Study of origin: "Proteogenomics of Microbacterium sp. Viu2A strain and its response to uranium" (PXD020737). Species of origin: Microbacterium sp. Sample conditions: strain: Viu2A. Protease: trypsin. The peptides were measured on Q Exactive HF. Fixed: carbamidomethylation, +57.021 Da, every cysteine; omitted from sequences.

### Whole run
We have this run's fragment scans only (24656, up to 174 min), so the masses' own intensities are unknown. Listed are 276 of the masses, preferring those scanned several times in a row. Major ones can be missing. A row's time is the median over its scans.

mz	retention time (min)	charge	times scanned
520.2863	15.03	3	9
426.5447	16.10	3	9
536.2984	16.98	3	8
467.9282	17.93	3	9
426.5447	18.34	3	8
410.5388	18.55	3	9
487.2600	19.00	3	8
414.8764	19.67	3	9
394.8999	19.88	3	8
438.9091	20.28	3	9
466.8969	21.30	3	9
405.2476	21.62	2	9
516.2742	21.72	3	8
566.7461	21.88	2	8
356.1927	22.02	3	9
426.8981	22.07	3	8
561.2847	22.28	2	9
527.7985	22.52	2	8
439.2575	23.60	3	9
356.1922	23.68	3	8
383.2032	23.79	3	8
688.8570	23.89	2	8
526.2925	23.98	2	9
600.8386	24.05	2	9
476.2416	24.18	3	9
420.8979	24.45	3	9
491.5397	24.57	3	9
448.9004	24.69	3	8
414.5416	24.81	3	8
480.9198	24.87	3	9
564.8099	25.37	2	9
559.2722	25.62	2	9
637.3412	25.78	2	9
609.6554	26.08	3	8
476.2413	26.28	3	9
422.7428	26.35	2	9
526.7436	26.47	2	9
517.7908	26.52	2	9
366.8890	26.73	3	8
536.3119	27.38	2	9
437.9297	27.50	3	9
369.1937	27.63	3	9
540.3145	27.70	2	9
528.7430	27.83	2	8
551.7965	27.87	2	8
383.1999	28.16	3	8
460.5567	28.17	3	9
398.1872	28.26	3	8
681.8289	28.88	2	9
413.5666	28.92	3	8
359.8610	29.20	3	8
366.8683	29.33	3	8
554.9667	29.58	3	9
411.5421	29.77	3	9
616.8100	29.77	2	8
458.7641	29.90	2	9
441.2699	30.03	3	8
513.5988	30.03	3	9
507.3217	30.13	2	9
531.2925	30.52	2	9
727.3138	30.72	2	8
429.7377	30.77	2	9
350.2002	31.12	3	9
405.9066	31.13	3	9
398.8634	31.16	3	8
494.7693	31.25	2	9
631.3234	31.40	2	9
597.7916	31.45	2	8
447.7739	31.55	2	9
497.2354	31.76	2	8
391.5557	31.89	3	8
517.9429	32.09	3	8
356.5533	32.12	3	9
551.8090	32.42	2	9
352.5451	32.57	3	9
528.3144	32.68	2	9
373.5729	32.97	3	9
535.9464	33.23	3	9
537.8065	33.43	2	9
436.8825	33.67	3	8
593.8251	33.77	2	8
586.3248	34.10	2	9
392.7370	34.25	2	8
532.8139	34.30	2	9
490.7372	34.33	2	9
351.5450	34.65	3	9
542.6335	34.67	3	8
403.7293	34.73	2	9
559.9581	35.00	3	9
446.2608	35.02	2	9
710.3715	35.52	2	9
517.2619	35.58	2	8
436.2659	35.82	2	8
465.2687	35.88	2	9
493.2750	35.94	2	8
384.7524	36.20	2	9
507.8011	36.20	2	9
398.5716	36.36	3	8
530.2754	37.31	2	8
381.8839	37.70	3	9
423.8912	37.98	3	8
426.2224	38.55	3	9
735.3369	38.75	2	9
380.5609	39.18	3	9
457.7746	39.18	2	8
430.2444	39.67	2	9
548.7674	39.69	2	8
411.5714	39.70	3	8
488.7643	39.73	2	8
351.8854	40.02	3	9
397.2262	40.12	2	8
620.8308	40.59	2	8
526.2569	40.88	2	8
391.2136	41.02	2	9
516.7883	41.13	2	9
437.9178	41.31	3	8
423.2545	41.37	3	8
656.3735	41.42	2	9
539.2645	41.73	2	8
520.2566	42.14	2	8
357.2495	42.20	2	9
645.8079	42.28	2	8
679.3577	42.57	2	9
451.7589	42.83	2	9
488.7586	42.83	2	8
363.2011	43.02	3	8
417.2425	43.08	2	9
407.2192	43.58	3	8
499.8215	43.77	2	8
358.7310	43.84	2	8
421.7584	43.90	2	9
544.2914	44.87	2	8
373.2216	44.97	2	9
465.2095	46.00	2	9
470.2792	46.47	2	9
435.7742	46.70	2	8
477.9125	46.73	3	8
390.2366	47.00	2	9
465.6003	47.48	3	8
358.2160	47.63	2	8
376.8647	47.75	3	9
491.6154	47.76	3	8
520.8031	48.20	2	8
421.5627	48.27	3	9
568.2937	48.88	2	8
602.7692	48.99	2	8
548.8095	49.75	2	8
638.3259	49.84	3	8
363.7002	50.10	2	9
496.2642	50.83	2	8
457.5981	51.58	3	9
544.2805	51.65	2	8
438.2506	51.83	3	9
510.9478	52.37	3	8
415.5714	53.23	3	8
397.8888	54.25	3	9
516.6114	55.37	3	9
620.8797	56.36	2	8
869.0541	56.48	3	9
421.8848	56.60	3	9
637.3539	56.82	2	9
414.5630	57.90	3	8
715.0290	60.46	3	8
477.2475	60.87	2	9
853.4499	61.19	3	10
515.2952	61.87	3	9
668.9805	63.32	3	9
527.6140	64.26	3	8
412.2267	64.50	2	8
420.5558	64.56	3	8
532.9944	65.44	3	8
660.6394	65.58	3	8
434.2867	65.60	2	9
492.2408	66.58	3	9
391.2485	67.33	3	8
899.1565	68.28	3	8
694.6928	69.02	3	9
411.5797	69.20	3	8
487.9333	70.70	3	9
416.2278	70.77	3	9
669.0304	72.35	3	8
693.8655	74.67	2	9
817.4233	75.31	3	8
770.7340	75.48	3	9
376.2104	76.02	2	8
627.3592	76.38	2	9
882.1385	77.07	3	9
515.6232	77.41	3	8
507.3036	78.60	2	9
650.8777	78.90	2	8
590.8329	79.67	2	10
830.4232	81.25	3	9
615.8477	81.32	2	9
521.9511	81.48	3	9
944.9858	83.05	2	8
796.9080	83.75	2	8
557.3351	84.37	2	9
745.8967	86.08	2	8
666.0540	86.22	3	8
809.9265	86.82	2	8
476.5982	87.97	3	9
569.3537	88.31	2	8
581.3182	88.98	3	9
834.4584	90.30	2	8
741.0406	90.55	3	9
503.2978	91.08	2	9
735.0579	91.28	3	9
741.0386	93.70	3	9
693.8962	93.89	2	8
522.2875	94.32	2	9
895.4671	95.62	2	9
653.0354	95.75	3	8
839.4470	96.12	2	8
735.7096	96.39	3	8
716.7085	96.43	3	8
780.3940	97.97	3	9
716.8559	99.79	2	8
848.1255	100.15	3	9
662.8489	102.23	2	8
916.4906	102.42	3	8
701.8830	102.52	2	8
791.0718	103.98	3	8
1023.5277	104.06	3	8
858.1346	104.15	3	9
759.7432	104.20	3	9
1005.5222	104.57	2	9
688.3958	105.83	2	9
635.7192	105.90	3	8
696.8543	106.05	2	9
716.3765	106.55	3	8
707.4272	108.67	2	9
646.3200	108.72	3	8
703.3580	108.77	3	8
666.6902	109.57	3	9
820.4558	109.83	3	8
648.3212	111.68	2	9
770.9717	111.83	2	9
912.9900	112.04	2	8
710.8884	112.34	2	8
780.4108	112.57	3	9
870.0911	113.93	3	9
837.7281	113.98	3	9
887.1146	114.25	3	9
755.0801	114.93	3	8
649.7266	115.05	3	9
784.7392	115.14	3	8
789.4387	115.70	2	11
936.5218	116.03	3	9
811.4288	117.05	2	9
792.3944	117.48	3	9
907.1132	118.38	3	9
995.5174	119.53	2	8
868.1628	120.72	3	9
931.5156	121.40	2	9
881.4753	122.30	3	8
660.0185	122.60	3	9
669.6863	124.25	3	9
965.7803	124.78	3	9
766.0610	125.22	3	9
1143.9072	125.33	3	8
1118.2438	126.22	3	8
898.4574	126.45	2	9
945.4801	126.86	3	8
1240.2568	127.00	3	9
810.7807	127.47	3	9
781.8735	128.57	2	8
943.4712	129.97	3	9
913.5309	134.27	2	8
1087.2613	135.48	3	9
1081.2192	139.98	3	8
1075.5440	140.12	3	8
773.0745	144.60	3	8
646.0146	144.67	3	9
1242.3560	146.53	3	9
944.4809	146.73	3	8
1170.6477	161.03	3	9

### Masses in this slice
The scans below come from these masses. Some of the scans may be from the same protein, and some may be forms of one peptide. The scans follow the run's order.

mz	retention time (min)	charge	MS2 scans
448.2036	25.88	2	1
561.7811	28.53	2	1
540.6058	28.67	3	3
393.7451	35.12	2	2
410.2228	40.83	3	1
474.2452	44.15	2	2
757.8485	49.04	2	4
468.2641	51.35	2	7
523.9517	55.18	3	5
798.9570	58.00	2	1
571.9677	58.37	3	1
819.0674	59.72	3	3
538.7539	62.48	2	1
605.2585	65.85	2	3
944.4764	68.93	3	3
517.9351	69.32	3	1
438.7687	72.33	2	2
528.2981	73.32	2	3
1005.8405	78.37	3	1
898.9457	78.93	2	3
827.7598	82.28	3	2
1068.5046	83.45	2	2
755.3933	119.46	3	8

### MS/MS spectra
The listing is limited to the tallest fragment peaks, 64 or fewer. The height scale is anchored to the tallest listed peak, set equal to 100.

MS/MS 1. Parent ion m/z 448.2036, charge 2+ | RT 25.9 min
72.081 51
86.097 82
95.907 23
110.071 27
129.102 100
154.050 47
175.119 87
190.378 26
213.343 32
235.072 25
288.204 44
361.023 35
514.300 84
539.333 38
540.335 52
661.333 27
Fragment ions: y1 +R 175.119 | y2 +I 288.204 | y4 +PE 514.300 | y5 +M[+15.9949] 661.333 | b2 +SM[+15.9949] 235.072 | immonium L/I 86.097
Candidate: SM[+15.9949]M[+15.9949]PEIR [secure, 99%]
From: Glycerol kinase (glpK, A0AAD4A061, Microbacterium maritypicum)

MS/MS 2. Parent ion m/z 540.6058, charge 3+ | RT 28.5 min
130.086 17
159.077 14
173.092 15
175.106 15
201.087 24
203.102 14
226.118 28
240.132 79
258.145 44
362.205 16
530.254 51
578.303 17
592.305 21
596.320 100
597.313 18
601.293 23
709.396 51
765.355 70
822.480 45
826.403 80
Fragment ions: y4 530.254 | y5 +A 601.293 | y7 +PQ 826.403 | b2 +TT 203.102 | a2 175.106 | PPPTAQ internal 592.305
Candidate: TTPPPTAQPQAPEER [probable, 90%]
From: SseB family protein (F6W70_14340, A0AAD3X1I2, Microbacterium maritypicum)
Likely co-fragmented peptide: GTVILPHGTGK [z=2] - b2 159.077 | b3 258.145 | y4 362.205 | y7 709.396 | y8 822.480

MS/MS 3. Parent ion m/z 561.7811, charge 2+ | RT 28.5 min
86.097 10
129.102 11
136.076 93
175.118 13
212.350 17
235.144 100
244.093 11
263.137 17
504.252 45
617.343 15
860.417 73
Fragment ions: y1 +R 175.118 | y5 504.252 | y8 +DQL 860.417 | b2 +YV 263.137 | a2 235.144 | DQ internal 244.093 | immonium L/I 86.097 | immonium Y 136.076
Candidate: YVDQLSGGQR [probable, 90%]
From: ABC transporter (MLI01_24840, A0A4Y4B9W0, Microbacterium maritypicum)

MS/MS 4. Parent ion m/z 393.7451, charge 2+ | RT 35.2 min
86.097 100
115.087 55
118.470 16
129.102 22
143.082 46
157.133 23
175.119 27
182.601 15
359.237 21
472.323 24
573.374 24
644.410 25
Fragment ions: y1 +R 175.119 | y3 +LA 359.237 | y4 +L 472.323 | y5 +T 573.374 | y6 +A 644.410 | b2 +AA 143.082 | a2 115.087 | immonium L/I 86.097
Candidate: AAATLLAR [secure, 99%]
From: Phosphate acetyltransferase (F6W70_03485, A0AAD3X389, Microbacterium maritypicum)

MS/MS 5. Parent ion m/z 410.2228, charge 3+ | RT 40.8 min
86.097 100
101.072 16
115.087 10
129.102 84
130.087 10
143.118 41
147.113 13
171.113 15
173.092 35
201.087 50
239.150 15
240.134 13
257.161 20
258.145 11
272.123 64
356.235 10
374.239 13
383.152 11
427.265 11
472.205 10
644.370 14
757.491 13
Fragment ions: y4 374.239 | y7 +AAQ 644.370 | b2 +AE 201.087 | b3 +A 272.123 | b5 +EA 472.205 | b4-H2O 383.152 | a2 173.092 | QK internal 257.161 | AQKV internal 427.265 | immonium L/I 86.097 | immonium Q 101.072
Candidate: AEAEAIAAQKVGA [probable, 90%]
From: Small ribosomal subunit protein uS5 (rpsE, A0A4Y4B1K9, Microbacterium maritypicum)

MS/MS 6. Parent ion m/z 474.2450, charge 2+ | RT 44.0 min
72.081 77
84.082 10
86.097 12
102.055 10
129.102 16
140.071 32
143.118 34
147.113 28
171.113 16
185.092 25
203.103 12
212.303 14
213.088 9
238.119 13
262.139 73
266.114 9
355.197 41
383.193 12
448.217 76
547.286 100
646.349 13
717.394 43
Fragment ions: y1 +K 147.113 | y2 +D 262.139 | y3 +W 448.217 | y4 +V 547.286 | y5 +V 646.349 | y6 +A 717.394 | y1-H2O 129.102 | b2-H2O 213.088 | b4-H2O 383.193 | a1 102.055 | a2 203.103 | AV-CO internal 143.118 | AV internal 171.113 | immonium V 72.081 | immonium K-NH3 84.082
Candidate: ETAVVWDK [secure, 99%]
From: Glycerol kinase (glpK, A0AAD4A061, Microbacterium maritypicum)

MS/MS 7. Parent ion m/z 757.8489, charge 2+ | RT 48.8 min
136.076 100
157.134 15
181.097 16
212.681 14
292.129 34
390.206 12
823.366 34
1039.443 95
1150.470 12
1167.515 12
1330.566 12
Fragment ions: y3 +QSR 390.206 | y7 823.366 | y9 +SE 1039.443 | y10 +Q 1167.515 | y11 +Y 1330.566 | y10-NH3 1150.470 | a2 157.134 | YQ internal 292.129 | immonium Y 136.076
Candidate: ALYQSEFNGDQSR [probable, 90%]
From: Uncharacterized protein (NMQ05_09175, A0ACD4BBW7, Microbacterium maritypicum)

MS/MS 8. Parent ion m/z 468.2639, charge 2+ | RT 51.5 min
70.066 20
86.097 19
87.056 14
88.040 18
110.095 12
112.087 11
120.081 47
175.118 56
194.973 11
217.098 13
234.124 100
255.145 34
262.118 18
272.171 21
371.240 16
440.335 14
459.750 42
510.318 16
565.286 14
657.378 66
Fragment ions: y1 +R 175.118 | y2 +P 272.171 | y3 +V 371.240 | b2 +NF 262.118 | b4 +FR 565.286 | y2-NH3 255.145 | y4-NH3 510.318 | y5-NH3 657.378 | a1 87.056 | a2 234.124 | precursor-NH3++ 459.750 | immonium P 70.066 | immonium R-NH3 112.087 | immonium F 120.081
Candidate: NFFRVPR [secure, 98%]
From: Small ribosomal subunit protein uS5 (rpsE, A0A4Y4B1K9, Microbacterium maritypicum)

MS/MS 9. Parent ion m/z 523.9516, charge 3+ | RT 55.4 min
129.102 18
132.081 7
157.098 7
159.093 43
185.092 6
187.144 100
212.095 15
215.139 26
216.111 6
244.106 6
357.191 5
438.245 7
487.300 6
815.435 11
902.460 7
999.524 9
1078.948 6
Fragment ions: y8 815.435 | y9 +S 902.460 | y10 +P 999.524 | b2 +TI 215.139 | y1-H2O 129.102 | a2 187.144 | PS-CO internal 157.098 | PS internal 185.092 | IGW internal 357.191 | immonium W 159.093
Candidate: TIIGWPSPGKQNSGK [probable, 90%]
From: Transketolase (F6W70_09390, A0AAD4A0F8, Microbacterium maritypicum)

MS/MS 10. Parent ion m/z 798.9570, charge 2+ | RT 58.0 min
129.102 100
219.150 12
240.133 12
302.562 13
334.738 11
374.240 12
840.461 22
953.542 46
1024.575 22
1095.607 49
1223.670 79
Fragment ions: y4 374.240 | b8 840.461 | b9 +I 953.542 | b10 +A 1024.575 | b11 +A 1095.607 | b12 +Q 1223.670
Candidate: LVRAEAEAIAAQKVGA [probable, 90%]
From: Small ribosomal subunit protein uS5 (rpsE, A0A4Y4B1K9, Microbacterium maritypicum)

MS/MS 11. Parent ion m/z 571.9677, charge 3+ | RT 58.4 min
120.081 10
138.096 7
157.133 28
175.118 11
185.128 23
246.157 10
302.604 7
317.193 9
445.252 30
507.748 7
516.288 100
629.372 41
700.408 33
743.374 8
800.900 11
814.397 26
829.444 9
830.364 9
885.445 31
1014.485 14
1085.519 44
Fragment ions: y1 +R 175.118 | y2 +A 246.157 | y3 +A 317.193 | y4 +Q 445.252 | y5 +A 516.288 | y6 +L 629.372 | y7 +A 700.408 | y8 +E 829.444 | y16++ 800.900 | b2 +LA 185.128 | b7 743.374 | b8 +A 814.397 | b9 +A 885.445 | b10 +E 1014.485 | b10++ 507.748 | b11 +A 1085.519 | a2 157.133
Candidate: LAADRSEAAEALAQAAR [secure, 99%]
From: AAA family ATPase (PWF71_12555, A0AAJ5VEP0, Microbacterium maritypicum)

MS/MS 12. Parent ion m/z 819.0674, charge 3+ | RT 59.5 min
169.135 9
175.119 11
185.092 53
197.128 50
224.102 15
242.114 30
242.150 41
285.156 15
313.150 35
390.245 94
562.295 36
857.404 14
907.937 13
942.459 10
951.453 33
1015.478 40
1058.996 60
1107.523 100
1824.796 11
Fragment ions: y1 +R 175.119 | y3 +KS 390.245 | y5 +GD 562.295 | y15++ 857.404 | y16++ +T 907.937 | y17++ +S 951.453 | y19++ +GA 1015.478 | y20++ +S 1058.996 | y21++ +P 1107.523 | b3 +AAV 242.150 | VP-CO internal 169.135 | PS internal 185.092 | VP internal 197.128 | PSG-H2O internal 224.102 | PSG internal 242.114 | PSGA internal 313.150
Candidate: AAVPSGASTGAFEAYELRDGDKSR [probable, 90%]
From: Phosphopyruvate hydratase (eno, A0ACD4B373, Microbacterium maritypicum)

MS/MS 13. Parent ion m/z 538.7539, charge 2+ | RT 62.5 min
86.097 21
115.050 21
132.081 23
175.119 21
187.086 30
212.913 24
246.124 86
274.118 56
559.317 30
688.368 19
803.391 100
Fragment ions: y1 +R 175.119 | y5 559.317 | y6 +E 688.368 | y7 +D 803.391 | b2 +SW 274.118 | a2 246.124 | immonium L/I 86.097
Candidate: SWDEGDVLR [secure, 99%]
From: Glycosyltransferase (PWF71_10720, A0AAJ5SHE8, Microbacterium maritypicum)

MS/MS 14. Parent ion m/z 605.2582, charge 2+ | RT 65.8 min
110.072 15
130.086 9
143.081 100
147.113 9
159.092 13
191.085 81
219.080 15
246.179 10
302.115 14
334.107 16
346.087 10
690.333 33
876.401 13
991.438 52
Fragment ions: y1 +K 147.113 | y2 +V 246.179 | y6 690.333 | y8 +DW 991.438 | b2 +SM 219.080 | b3 +D 334.107 | y1-NH3 130.086 | a2 191.085 | DW internal 302.115 | DDD internal 346.087 | immonium W 159.092
Candidate: SMDWVDDDVK [secure, 99%]
From: Glycerol kinase (glpK, A0AAD4A061, Microbacterium maritypicum)

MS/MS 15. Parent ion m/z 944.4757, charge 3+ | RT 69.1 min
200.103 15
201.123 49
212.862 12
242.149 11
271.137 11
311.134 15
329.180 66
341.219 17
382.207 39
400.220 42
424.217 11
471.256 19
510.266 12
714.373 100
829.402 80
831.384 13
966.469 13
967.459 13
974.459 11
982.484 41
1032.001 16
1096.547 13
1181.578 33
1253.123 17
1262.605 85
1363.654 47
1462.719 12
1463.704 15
Fragment ions: nothing assigned
Candidate: unidentified

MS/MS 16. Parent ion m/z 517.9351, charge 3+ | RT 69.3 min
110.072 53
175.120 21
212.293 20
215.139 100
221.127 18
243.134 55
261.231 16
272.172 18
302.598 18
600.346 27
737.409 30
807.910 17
Fragment ions: y1 +R 175.120 | y2 +P 272.172 | y5 +QIS 600.346 | y6 +H 737.409 | b2 +LE 243.134 | a2 215.139 | immonium H 110.072
Candidate: LELDGTWHQISPR [probable, 90%]
From: PH domain-containing protein (PWF71_03185, A0AAJ5VCF8, Microbacterium maritypicum)

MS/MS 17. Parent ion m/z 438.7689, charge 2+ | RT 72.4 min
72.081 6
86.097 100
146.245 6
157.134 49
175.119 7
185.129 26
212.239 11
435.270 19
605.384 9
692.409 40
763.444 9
Fragment ions: y1 +R 175.119 | y3 +LF 435.270 | y5 +GL 605.384 | y6 +S 692.409 | y7 +A 763.444 | b2 +LA 185.129 | a2 157.134 | immonium L/I 86.097
Candidate: LASGLLFR [secure, 99%]
From: Tyrosine-protein phosphatase (F6W70_02780, A0AAD3ZYV8, Microbacterium maritypicum)

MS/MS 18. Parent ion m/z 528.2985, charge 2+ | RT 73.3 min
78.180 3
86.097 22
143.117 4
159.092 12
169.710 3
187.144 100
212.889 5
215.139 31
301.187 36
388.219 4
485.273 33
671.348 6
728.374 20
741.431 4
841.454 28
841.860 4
Relative to scan 9, the neutral mass is about 514.25 Da lighter. Shared peaks include that scan's b2. Moved by the same mass: scan 9's y8 to 301.187 (y3 here), y9 to 388.219 (y4 here), y10 to 485.273 (y5 here).
Fragment ions: y3 +PGK 301.187 | y4 +S 388.219 | y5 +P 485.273 | y6 +W 671.348 | y7 +G 728.374 | y8 +I 841.454 | b2 +TI 215.139 | a2 187.144 | immonium L/I 86.097 | immonium W 159.092
Candidate: TIIGWPSPGK [secure, 99%]
From: Transketolase (F6W70_09390, A0AAD4A0F8, Microbacterium maritypicum)

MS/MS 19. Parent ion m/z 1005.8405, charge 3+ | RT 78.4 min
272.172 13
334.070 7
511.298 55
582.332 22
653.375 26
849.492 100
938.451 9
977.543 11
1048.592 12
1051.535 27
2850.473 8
Fragment ions: y2 +PR 272.172 | y5 +PAA 511.298 | y6 +A 582.332 | y7 +A 653.375 | y9 +PV 849.492 | y10 +Q 977.543 | y11 +A 1048.592 | b11 938.451 | b12 +L 1051.535
Candidate: GVGAEAGPEVALPSAEGASTTDAQPVAAPAAPR [probable, 90%]
From: a variant or close relative of SseB family protein (F6W70_14340, A0AAD3X1I2, Microbacterium maritypicum)

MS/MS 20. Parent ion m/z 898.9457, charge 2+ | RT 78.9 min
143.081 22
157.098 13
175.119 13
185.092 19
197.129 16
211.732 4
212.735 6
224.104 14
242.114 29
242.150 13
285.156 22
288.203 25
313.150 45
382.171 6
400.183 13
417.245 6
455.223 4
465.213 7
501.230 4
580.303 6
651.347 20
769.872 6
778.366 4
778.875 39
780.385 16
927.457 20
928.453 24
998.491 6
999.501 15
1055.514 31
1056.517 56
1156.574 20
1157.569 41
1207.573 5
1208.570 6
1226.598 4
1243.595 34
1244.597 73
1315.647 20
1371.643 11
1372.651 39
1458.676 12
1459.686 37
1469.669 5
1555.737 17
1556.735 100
Against scan 12, this peptide measures about 658.30 Da lighter. Shared peaks include scan 12's b3 and y1. Moved by the same mass, divided by the ion's charge: that scan's y21++ to 778.366 (y15++ here).
Fragment ions: y1 +R 175.119 | y2 +L 288.203 | y3 +E 417.245 | y4 +Y 580.303 | y5 +A 651.347 | y6 +E 780.385 | y7 +F 927.457 | y8 +A 998.491 | y9 +G 1055.514 | y10 +T 1156.574 | y11 +S 1243.595 | y13 +GA 1371.643 | y14 +S 1458.676 | y15 +P 1555.737 | y15++ 778.366 | b2 +AA 143.081 | b3 +V 242.150 | b12-H2O 999.501 | PSG-H2O internal 224.104 | PSG internal 242.114 | PSGA internal 313.150 | PSGAS internal 400.183 | PSGAST internal 501.230 | y7 isotope 928.453
Candidate: AAVPSGASTGAFEAYELR [secure, 99%]
From: Phosphopyruvate hydratase (eno, A0ACD4B373, Microbacterium maritypicum)

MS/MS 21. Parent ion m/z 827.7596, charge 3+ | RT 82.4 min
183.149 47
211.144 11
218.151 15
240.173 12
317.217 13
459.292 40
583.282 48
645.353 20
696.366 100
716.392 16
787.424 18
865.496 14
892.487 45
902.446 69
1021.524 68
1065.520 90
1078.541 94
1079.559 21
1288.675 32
Fragment ions: y2 +AK 218.151 | y3 +V 317.217 | y5 +AA 459.292 | y7 +AD 645.353 | y8 +A 716.392 | y9 +A 787.424 | y10 +D 902.446 | y11 +Y 1065.520 | b5 583.282 | b6 +L 696.366 | b8 +PV 892.487 | b9 +E 1021.524 | b10 +G 1078.541 | b12 +PI 1288.675 | LP-CO internal 183.149 | LP internal 211.144
Candidate: ERAPELPVEGPIQYDAAADAAVAK [secure, 99%]
From: Phosphate acetyltransferase (F6W70_03485, A0AAD3X389, Microbacterium maritypicum)

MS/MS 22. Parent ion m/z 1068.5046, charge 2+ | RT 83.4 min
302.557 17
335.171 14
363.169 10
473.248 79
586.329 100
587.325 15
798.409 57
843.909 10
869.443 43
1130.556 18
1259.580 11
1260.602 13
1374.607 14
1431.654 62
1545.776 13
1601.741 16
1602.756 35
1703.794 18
Fragment ions: y4 473.248 | y5 +L 586.329 | y7 +PD 798.409 | y8 +A 869.443 | y11 +GGF 1130.556 | y12 +E 1259.580 | y13 +D 1374.607 | y14 +G 1431.654 | y16 +GL 1601.741 | b4 363.169 | a4 335.171
Candidate: AAGYATGLGDEGGFAPDLPSNR [probable, 90%]
From: Phosphopyruvate hydratase (eno, A0ACD4B373, Microbacterium maritypicum)

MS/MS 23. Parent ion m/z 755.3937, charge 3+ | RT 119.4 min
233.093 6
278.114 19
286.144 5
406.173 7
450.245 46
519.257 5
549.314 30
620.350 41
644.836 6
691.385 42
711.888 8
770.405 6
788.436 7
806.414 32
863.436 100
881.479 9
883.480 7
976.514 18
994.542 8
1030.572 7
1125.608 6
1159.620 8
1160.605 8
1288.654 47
Fragment ions: y4 450.245 | y5 +V 549.314 | y6 +A 620.350 | y7 +A 691.385 | y8 +D 806.414 | y9 +G 863.436 | y10 +L 976.514 | b2 +YN 278.114 | b3 +Q 406.173 | b4 +L 519.257 | b6 +LR 788.436 | b8 +IE 1030.572 | b9 +E 1159.620 | b10 +E 1288.654 | b10++ 644.836
Candidate: YNQLLRIEEELGDAAVFAGR [secure, 99%]
From: Phosphopyruvate hydratase (eno, A0ACD4B373, Microbacterium maritypicum)

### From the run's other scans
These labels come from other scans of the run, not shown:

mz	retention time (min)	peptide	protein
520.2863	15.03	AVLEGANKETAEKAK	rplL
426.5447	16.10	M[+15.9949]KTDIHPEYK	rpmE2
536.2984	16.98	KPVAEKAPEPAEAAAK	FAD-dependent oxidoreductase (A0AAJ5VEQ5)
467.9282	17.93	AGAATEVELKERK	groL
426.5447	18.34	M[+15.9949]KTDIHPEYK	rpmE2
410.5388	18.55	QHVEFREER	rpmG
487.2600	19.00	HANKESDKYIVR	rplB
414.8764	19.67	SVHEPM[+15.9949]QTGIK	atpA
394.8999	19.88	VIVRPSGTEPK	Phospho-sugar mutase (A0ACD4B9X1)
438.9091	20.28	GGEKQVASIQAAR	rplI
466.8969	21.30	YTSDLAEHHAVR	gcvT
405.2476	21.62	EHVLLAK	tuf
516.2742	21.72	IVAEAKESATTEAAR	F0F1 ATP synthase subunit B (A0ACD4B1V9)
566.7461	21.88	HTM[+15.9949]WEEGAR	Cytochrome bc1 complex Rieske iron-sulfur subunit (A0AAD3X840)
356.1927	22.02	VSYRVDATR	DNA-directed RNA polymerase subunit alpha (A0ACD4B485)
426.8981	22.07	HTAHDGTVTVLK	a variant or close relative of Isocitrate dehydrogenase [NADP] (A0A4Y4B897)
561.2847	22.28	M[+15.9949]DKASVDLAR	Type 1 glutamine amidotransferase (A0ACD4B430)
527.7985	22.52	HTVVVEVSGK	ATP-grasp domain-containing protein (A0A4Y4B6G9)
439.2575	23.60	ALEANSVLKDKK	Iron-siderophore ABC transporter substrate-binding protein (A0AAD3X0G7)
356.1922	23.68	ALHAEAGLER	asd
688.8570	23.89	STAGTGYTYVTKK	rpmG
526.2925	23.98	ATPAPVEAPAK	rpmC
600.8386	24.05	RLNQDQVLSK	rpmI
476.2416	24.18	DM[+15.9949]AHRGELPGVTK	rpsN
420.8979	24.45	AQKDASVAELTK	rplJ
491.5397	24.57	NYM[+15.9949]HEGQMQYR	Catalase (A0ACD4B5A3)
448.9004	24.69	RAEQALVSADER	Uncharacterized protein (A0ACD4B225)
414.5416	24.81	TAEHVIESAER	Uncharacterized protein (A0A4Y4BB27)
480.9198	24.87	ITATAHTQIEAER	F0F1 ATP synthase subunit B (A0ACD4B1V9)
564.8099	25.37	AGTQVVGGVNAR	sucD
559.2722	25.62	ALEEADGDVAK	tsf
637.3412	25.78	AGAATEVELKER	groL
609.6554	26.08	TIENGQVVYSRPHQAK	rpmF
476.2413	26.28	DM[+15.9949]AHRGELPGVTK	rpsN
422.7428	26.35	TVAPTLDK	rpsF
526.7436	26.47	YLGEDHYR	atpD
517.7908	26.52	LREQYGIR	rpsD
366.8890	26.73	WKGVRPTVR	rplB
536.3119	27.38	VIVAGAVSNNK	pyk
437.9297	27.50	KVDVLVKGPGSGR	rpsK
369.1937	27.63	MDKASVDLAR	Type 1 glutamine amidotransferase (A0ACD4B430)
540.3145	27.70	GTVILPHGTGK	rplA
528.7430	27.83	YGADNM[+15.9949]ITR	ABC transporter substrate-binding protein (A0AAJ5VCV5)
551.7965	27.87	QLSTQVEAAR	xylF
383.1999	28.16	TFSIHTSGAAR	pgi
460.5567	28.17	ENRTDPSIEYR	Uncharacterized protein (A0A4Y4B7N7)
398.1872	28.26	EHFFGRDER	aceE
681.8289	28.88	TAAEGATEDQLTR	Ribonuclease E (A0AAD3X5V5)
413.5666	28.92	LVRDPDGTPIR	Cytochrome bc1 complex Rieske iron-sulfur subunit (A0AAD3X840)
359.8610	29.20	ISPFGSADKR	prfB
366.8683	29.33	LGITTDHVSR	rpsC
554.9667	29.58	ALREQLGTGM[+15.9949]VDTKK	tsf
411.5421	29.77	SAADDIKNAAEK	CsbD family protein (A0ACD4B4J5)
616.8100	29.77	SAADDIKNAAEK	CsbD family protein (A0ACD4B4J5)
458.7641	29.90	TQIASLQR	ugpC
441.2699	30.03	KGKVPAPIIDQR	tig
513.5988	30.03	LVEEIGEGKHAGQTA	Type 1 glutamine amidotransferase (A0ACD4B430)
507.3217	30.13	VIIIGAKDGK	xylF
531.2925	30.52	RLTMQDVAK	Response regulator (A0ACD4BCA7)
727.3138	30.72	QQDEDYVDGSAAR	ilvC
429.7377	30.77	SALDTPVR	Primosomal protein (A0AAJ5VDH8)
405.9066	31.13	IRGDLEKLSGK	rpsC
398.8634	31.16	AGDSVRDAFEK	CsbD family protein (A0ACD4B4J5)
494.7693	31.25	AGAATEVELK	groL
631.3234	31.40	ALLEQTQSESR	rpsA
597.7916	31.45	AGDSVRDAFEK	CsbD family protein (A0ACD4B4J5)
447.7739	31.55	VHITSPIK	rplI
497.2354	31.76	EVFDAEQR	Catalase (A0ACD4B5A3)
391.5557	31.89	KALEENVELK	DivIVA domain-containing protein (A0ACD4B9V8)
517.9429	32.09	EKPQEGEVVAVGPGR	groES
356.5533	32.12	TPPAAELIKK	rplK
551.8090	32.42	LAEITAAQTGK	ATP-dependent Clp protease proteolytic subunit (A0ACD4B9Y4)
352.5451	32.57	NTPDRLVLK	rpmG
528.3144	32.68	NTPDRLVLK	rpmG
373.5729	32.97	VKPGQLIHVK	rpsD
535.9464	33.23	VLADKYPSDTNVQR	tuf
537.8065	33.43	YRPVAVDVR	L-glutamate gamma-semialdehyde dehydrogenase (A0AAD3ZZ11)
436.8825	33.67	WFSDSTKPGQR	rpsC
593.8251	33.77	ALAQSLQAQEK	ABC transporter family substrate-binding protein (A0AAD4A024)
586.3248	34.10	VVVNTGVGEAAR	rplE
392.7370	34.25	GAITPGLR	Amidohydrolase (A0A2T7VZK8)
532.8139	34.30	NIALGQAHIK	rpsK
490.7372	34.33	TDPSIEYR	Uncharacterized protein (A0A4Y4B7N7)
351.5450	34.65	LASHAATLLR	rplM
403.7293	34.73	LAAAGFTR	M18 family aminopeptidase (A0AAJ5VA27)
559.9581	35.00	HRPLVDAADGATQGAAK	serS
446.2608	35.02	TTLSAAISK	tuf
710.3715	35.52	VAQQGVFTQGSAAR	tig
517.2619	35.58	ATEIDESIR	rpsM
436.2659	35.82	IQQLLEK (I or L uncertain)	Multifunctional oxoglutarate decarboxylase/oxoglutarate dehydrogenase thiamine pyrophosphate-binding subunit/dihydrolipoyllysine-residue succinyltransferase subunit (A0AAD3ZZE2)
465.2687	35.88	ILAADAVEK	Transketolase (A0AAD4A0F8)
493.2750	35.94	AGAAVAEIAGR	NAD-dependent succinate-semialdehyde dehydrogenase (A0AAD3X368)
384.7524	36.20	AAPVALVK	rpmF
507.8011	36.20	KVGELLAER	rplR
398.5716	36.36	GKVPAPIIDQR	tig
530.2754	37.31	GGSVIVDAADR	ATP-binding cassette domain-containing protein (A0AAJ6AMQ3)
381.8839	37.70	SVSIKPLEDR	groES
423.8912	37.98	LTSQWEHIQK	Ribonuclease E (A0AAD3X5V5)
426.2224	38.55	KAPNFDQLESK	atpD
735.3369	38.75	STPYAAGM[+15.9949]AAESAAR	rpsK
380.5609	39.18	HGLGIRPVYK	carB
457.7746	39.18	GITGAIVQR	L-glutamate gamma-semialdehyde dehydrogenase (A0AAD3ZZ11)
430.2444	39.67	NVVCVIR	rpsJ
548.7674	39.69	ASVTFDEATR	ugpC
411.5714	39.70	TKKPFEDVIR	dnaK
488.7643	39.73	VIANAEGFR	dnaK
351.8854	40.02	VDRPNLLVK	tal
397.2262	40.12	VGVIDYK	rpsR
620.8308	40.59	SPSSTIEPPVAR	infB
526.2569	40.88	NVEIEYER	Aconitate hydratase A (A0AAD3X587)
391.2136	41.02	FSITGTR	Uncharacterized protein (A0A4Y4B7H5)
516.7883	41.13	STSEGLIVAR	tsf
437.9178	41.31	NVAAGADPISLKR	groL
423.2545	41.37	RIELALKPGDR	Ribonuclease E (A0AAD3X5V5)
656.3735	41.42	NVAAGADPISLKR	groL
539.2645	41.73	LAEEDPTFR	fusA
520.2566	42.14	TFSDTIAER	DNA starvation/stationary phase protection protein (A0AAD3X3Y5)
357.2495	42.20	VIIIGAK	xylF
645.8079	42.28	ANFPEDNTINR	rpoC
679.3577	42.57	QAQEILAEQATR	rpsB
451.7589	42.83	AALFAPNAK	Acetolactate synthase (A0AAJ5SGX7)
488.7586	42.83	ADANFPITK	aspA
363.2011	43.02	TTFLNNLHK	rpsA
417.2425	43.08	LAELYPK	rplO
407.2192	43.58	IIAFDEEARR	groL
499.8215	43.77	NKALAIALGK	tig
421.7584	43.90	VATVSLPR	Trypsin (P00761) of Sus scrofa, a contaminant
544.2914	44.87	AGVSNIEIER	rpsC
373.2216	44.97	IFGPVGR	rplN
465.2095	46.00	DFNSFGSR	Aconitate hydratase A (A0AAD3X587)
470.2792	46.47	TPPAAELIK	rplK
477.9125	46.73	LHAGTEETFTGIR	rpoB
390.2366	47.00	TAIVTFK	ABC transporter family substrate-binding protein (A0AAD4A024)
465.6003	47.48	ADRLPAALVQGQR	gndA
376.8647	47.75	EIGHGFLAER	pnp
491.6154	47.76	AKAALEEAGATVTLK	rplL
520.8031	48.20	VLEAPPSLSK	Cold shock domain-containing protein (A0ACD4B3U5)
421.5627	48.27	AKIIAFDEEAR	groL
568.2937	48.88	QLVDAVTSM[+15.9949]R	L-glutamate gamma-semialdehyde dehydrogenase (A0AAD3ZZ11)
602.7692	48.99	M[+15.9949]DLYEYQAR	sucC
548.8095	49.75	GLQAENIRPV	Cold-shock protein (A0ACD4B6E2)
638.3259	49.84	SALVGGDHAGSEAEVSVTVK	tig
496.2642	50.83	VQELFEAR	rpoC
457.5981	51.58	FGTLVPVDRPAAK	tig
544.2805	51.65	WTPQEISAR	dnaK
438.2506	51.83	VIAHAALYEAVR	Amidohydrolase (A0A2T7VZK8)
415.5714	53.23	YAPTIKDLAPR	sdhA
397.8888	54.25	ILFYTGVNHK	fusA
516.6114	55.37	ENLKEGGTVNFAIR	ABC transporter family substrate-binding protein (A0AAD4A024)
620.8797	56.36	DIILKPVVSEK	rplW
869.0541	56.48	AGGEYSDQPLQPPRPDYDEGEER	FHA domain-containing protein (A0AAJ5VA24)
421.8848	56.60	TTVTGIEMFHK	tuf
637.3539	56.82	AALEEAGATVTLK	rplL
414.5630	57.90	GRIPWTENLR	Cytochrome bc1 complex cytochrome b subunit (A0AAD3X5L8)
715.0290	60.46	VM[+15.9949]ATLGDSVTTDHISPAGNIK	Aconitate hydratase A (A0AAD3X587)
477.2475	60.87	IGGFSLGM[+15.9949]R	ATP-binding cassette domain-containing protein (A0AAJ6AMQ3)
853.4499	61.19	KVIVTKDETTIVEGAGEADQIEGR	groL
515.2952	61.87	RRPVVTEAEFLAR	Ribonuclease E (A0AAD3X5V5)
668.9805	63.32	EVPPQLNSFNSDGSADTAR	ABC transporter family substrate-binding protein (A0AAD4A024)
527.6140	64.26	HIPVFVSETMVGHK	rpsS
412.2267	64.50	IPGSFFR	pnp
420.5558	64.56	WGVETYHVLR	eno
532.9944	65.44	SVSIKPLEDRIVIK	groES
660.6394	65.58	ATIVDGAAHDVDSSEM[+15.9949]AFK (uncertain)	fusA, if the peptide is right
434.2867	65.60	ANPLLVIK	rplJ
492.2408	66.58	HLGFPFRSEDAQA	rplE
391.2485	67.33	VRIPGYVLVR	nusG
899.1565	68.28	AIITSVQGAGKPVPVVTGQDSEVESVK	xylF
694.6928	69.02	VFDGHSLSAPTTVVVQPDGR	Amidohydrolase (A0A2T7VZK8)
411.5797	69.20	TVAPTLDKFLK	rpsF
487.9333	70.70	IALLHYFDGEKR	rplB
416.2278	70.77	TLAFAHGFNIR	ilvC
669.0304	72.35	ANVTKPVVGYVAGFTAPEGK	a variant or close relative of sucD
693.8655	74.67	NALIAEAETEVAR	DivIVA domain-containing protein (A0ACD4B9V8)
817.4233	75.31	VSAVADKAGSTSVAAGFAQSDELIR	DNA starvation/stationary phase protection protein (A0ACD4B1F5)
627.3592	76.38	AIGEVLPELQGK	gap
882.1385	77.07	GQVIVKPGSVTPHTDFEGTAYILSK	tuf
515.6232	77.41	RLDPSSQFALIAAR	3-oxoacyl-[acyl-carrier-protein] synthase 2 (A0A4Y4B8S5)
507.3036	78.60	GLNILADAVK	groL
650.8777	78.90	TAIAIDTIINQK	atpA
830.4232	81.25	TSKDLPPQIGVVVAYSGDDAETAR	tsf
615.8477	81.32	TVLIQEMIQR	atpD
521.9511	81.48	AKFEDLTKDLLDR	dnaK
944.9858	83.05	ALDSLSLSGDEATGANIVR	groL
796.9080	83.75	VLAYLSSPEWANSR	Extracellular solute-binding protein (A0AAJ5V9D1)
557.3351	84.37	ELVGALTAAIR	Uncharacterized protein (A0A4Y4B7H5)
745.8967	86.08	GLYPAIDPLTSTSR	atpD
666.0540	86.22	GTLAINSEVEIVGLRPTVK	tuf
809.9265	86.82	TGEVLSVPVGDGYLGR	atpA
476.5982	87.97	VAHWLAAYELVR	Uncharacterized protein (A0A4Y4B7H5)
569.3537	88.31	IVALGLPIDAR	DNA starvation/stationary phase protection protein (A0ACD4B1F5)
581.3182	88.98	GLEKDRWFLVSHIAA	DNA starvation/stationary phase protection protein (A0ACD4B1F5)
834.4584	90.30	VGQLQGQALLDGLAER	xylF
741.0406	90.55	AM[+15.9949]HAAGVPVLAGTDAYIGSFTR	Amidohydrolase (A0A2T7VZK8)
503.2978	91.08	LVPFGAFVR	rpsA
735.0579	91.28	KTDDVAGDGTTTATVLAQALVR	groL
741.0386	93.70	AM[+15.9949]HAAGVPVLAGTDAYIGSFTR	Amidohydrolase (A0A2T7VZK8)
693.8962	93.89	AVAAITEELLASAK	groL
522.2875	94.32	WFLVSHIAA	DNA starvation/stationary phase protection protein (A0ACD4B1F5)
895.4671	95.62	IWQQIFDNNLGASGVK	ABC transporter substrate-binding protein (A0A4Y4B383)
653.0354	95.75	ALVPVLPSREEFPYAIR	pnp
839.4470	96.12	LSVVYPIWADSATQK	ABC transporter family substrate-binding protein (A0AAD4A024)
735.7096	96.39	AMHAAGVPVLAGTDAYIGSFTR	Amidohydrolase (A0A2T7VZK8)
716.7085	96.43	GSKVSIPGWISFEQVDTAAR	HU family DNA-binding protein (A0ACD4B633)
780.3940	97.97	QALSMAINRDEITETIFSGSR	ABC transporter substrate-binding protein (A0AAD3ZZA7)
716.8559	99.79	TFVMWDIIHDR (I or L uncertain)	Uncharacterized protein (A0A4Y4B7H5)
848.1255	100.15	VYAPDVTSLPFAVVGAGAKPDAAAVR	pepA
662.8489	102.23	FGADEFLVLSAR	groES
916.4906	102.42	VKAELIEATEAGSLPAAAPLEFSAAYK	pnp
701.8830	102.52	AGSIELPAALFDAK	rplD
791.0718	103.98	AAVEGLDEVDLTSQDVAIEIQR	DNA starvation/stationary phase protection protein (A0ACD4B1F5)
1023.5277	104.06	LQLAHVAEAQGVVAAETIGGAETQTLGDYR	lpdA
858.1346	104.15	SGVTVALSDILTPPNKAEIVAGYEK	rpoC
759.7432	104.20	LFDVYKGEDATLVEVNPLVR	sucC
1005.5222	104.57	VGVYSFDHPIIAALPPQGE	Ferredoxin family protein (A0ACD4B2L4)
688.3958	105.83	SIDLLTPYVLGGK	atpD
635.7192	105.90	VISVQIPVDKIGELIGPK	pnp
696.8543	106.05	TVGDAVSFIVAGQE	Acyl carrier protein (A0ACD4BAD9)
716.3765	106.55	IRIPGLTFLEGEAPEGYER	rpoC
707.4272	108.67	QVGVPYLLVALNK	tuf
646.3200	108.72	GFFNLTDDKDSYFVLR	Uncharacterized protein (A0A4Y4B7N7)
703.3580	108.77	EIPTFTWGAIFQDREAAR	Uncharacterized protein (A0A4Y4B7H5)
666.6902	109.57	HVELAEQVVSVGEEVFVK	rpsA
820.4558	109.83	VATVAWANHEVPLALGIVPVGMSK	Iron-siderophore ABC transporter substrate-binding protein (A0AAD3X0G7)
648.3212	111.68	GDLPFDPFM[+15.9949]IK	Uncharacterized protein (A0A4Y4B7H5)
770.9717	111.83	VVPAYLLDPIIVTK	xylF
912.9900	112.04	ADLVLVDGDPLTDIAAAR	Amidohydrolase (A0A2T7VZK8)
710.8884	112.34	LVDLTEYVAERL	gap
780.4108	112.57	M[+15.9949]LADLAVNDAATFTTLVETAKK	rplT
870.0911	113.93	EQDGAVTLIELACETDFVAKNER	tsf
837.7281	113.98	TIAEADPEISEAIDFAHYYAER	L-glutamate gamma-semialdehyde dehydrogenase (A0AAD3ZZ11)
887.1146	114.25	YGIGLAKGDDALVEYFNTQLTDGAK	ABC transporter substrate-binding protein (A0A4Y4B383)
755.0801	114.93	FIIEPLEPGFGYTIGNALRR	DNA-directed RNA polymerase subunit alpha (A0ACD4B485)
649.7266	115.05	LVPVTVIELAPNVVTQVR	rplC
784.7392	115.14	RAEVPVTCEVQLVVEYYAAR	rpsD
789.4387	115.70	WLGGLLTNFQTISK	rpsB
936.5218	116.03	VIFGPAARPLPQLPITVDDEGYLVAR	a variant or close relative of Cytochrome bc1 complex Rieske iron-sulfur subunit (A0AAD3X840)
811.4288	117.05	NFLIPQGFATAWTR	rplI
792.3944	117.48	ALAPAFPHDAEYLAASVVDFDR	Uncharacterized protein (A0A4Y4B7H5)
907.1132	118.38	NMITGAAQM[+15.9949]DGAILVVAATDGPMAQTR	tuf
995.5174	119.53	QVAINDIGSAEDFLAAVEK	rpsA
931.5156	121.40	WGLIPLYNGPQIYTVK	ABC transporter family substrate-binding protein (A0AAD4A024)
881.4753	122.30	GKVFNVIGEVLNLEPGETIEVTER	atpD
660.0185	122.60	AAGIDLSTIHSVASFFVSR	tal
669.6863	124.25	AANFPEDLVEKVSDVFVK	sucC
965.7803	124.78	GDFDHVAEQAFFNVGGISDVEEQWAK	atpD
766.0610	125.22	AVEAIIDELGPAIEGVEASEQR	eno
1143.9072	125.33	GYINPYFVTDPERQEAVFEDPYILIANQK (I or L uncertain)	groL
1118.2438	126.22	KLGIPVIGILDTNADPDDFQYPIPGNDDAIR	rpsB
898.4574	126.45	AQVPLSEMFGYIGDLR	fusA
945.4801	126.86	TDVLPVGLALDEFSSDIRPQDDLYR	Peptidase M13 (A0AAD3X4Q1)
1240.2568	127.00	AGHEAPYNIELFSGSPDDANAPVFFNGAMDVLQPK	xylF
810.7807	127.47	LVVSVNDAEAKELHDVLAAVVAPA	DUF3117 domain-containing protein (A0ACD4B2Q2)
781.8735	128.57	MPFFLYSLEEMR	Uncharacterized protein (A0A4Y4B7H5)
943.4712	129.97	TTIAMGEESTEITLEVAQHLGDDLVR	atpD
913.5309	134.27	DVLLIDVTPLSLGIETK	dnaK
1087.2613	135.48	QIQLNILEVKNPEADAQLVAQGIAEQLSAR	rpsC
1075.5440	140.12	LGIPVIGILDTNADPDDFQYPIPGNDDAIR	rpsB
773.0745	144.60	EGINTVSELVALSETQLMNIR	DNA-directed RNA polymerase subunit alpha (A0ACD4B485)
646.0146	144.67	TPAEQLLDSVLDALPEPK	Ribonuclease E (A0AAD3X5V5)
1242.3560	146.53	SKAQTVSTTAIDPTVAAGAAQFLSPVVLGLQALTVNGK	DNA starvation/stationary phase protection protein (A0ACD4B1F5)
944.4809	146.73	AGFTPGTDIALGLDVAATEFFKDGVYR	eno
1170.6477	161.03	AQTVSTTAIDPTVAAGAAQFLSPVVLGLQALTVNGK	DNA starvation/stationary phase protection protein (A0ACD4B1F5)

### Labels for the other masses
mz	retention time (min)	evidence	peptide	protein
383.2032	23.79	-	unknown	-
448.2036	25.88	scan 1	SM[+15.9949]M[+15.9949]PEIR	glpK
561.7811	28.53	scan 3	YVDQLSGGQR	ABC transporter (A0A4Y4B9W0)
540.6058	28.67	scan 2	TTPPPTAQPQAPEER	SseB family protein (A0AAD3X1I2)
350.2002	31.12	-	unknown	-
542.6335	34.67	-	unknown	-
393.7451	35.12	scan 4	AAATLLAR	Phosphate acetyltransferase (A0AAD3X389)
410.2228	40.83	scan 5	AEAEAIAAQKVGA	rpsE
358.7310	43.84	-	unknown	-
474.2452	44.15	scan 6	ETAVVWDK	glpK
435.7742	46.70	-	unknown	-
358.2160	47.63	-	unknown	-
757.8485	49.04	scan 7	ALYQSEFNGDQSR	Uncharacterized protein (A0ACD4BBW7)
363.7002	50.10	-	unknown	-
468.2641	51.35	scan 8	NFFRVPR	rpsE
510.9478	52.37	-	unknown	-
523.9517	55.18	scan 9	TIIGWPSPGKQNSGK	Transketolase (A0AAD4A0F8)
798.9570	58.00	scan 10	LVRAEAEAIAAQKVGA	rpsE
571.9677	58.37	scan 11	LAADRSEAAEALAQAAR	AAA family ATPase (A0AAJ5VEP0)
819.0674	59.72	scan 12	AAVPSGASTGAFEAYELRDGDKSR	eno
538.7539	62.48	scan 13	SWDEGDVLR	Glycosyltransferase (A0AAJ5SHE8)
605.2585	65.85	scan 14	SMDWVDDDVK	glpK
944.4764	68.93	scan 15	unknown	-
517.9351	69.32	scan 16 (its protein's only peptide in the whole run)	LELDGTWHQISPR	PH domain-containing protein (A0AAJ5VCF8) (rests on one peptide)
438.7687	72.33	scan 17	LASGLLFR	Tyrosine-protein phosphatase (A0AAD3ZYV8)
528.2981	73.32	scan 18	TIIGWPSPGK	Transketolase (A0AAD4A0F8)
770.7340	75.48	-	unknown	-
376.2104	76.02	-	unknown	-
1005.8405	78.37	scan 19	GVGAEAGPEVALPSAEGASTTDAQPVAAPAAPR	a variant or close relative of SseB family protein (A0AAD3X1I2)
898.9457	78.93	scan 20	AAVPSGASTGAFEAYELR	eno
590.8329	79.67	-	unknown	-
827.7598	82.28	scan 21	ERAPELPVEGPIQYDAAADAAVAK	Phosphate acetyltransferase (A0AAD3X389)
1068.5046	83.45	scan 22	AAGYATGLGDEGGFAPDLPSNR	eno
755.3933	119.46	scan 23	YNQLLRIEEELGDAAVFAGR	eno
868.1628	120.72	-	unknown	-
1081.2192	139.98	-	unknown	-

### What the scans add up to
- Scans 1, 6 and 14: 3 peptides of Glycerol kinase (glpK, A0AAD4A061, Microbacterium maritypicum). These scans cover residues 83-90, 214-220 and 495-504 of its 504 residues.
- Scans 2 and 19: 2 peptides of SseB family protein (F6W70_14340, A0AAD3X1I2, Microbacterium maritypicum) or of its close relatives.
- Scans 4 and 21: 2 peptides of Phosphate acetyltransferase (F6W70_03485, A0AAD3X389, Microbacterium maritypicum). These scans cover residues 409-416 and 604-627 of its 710 residues.
- Scans 5, 8 and 10: 3 peptides of Small ribosomal subunit protein uS5 (rpsE, A0A4Y4B1K9, Microbacterium maritypicum). These scans cover residues 119-125 and 218-233 of its 233 residues.
- Scans 9 and 18: 2 peptides of Transketolase (F6W70_09390, A0AAD4A0F8, Microbacterium maritypicum). These scans cover residues 260-274 of its 703 residues.
- Scans 12, 20, 22 and 23: 4 peptides of Phosphopyruvate hydratase (eno, A0ACD4B373, Microbacterium maritypicum). These scans cover residues 35-58, 195-216 and 399-418 of its 426 residues.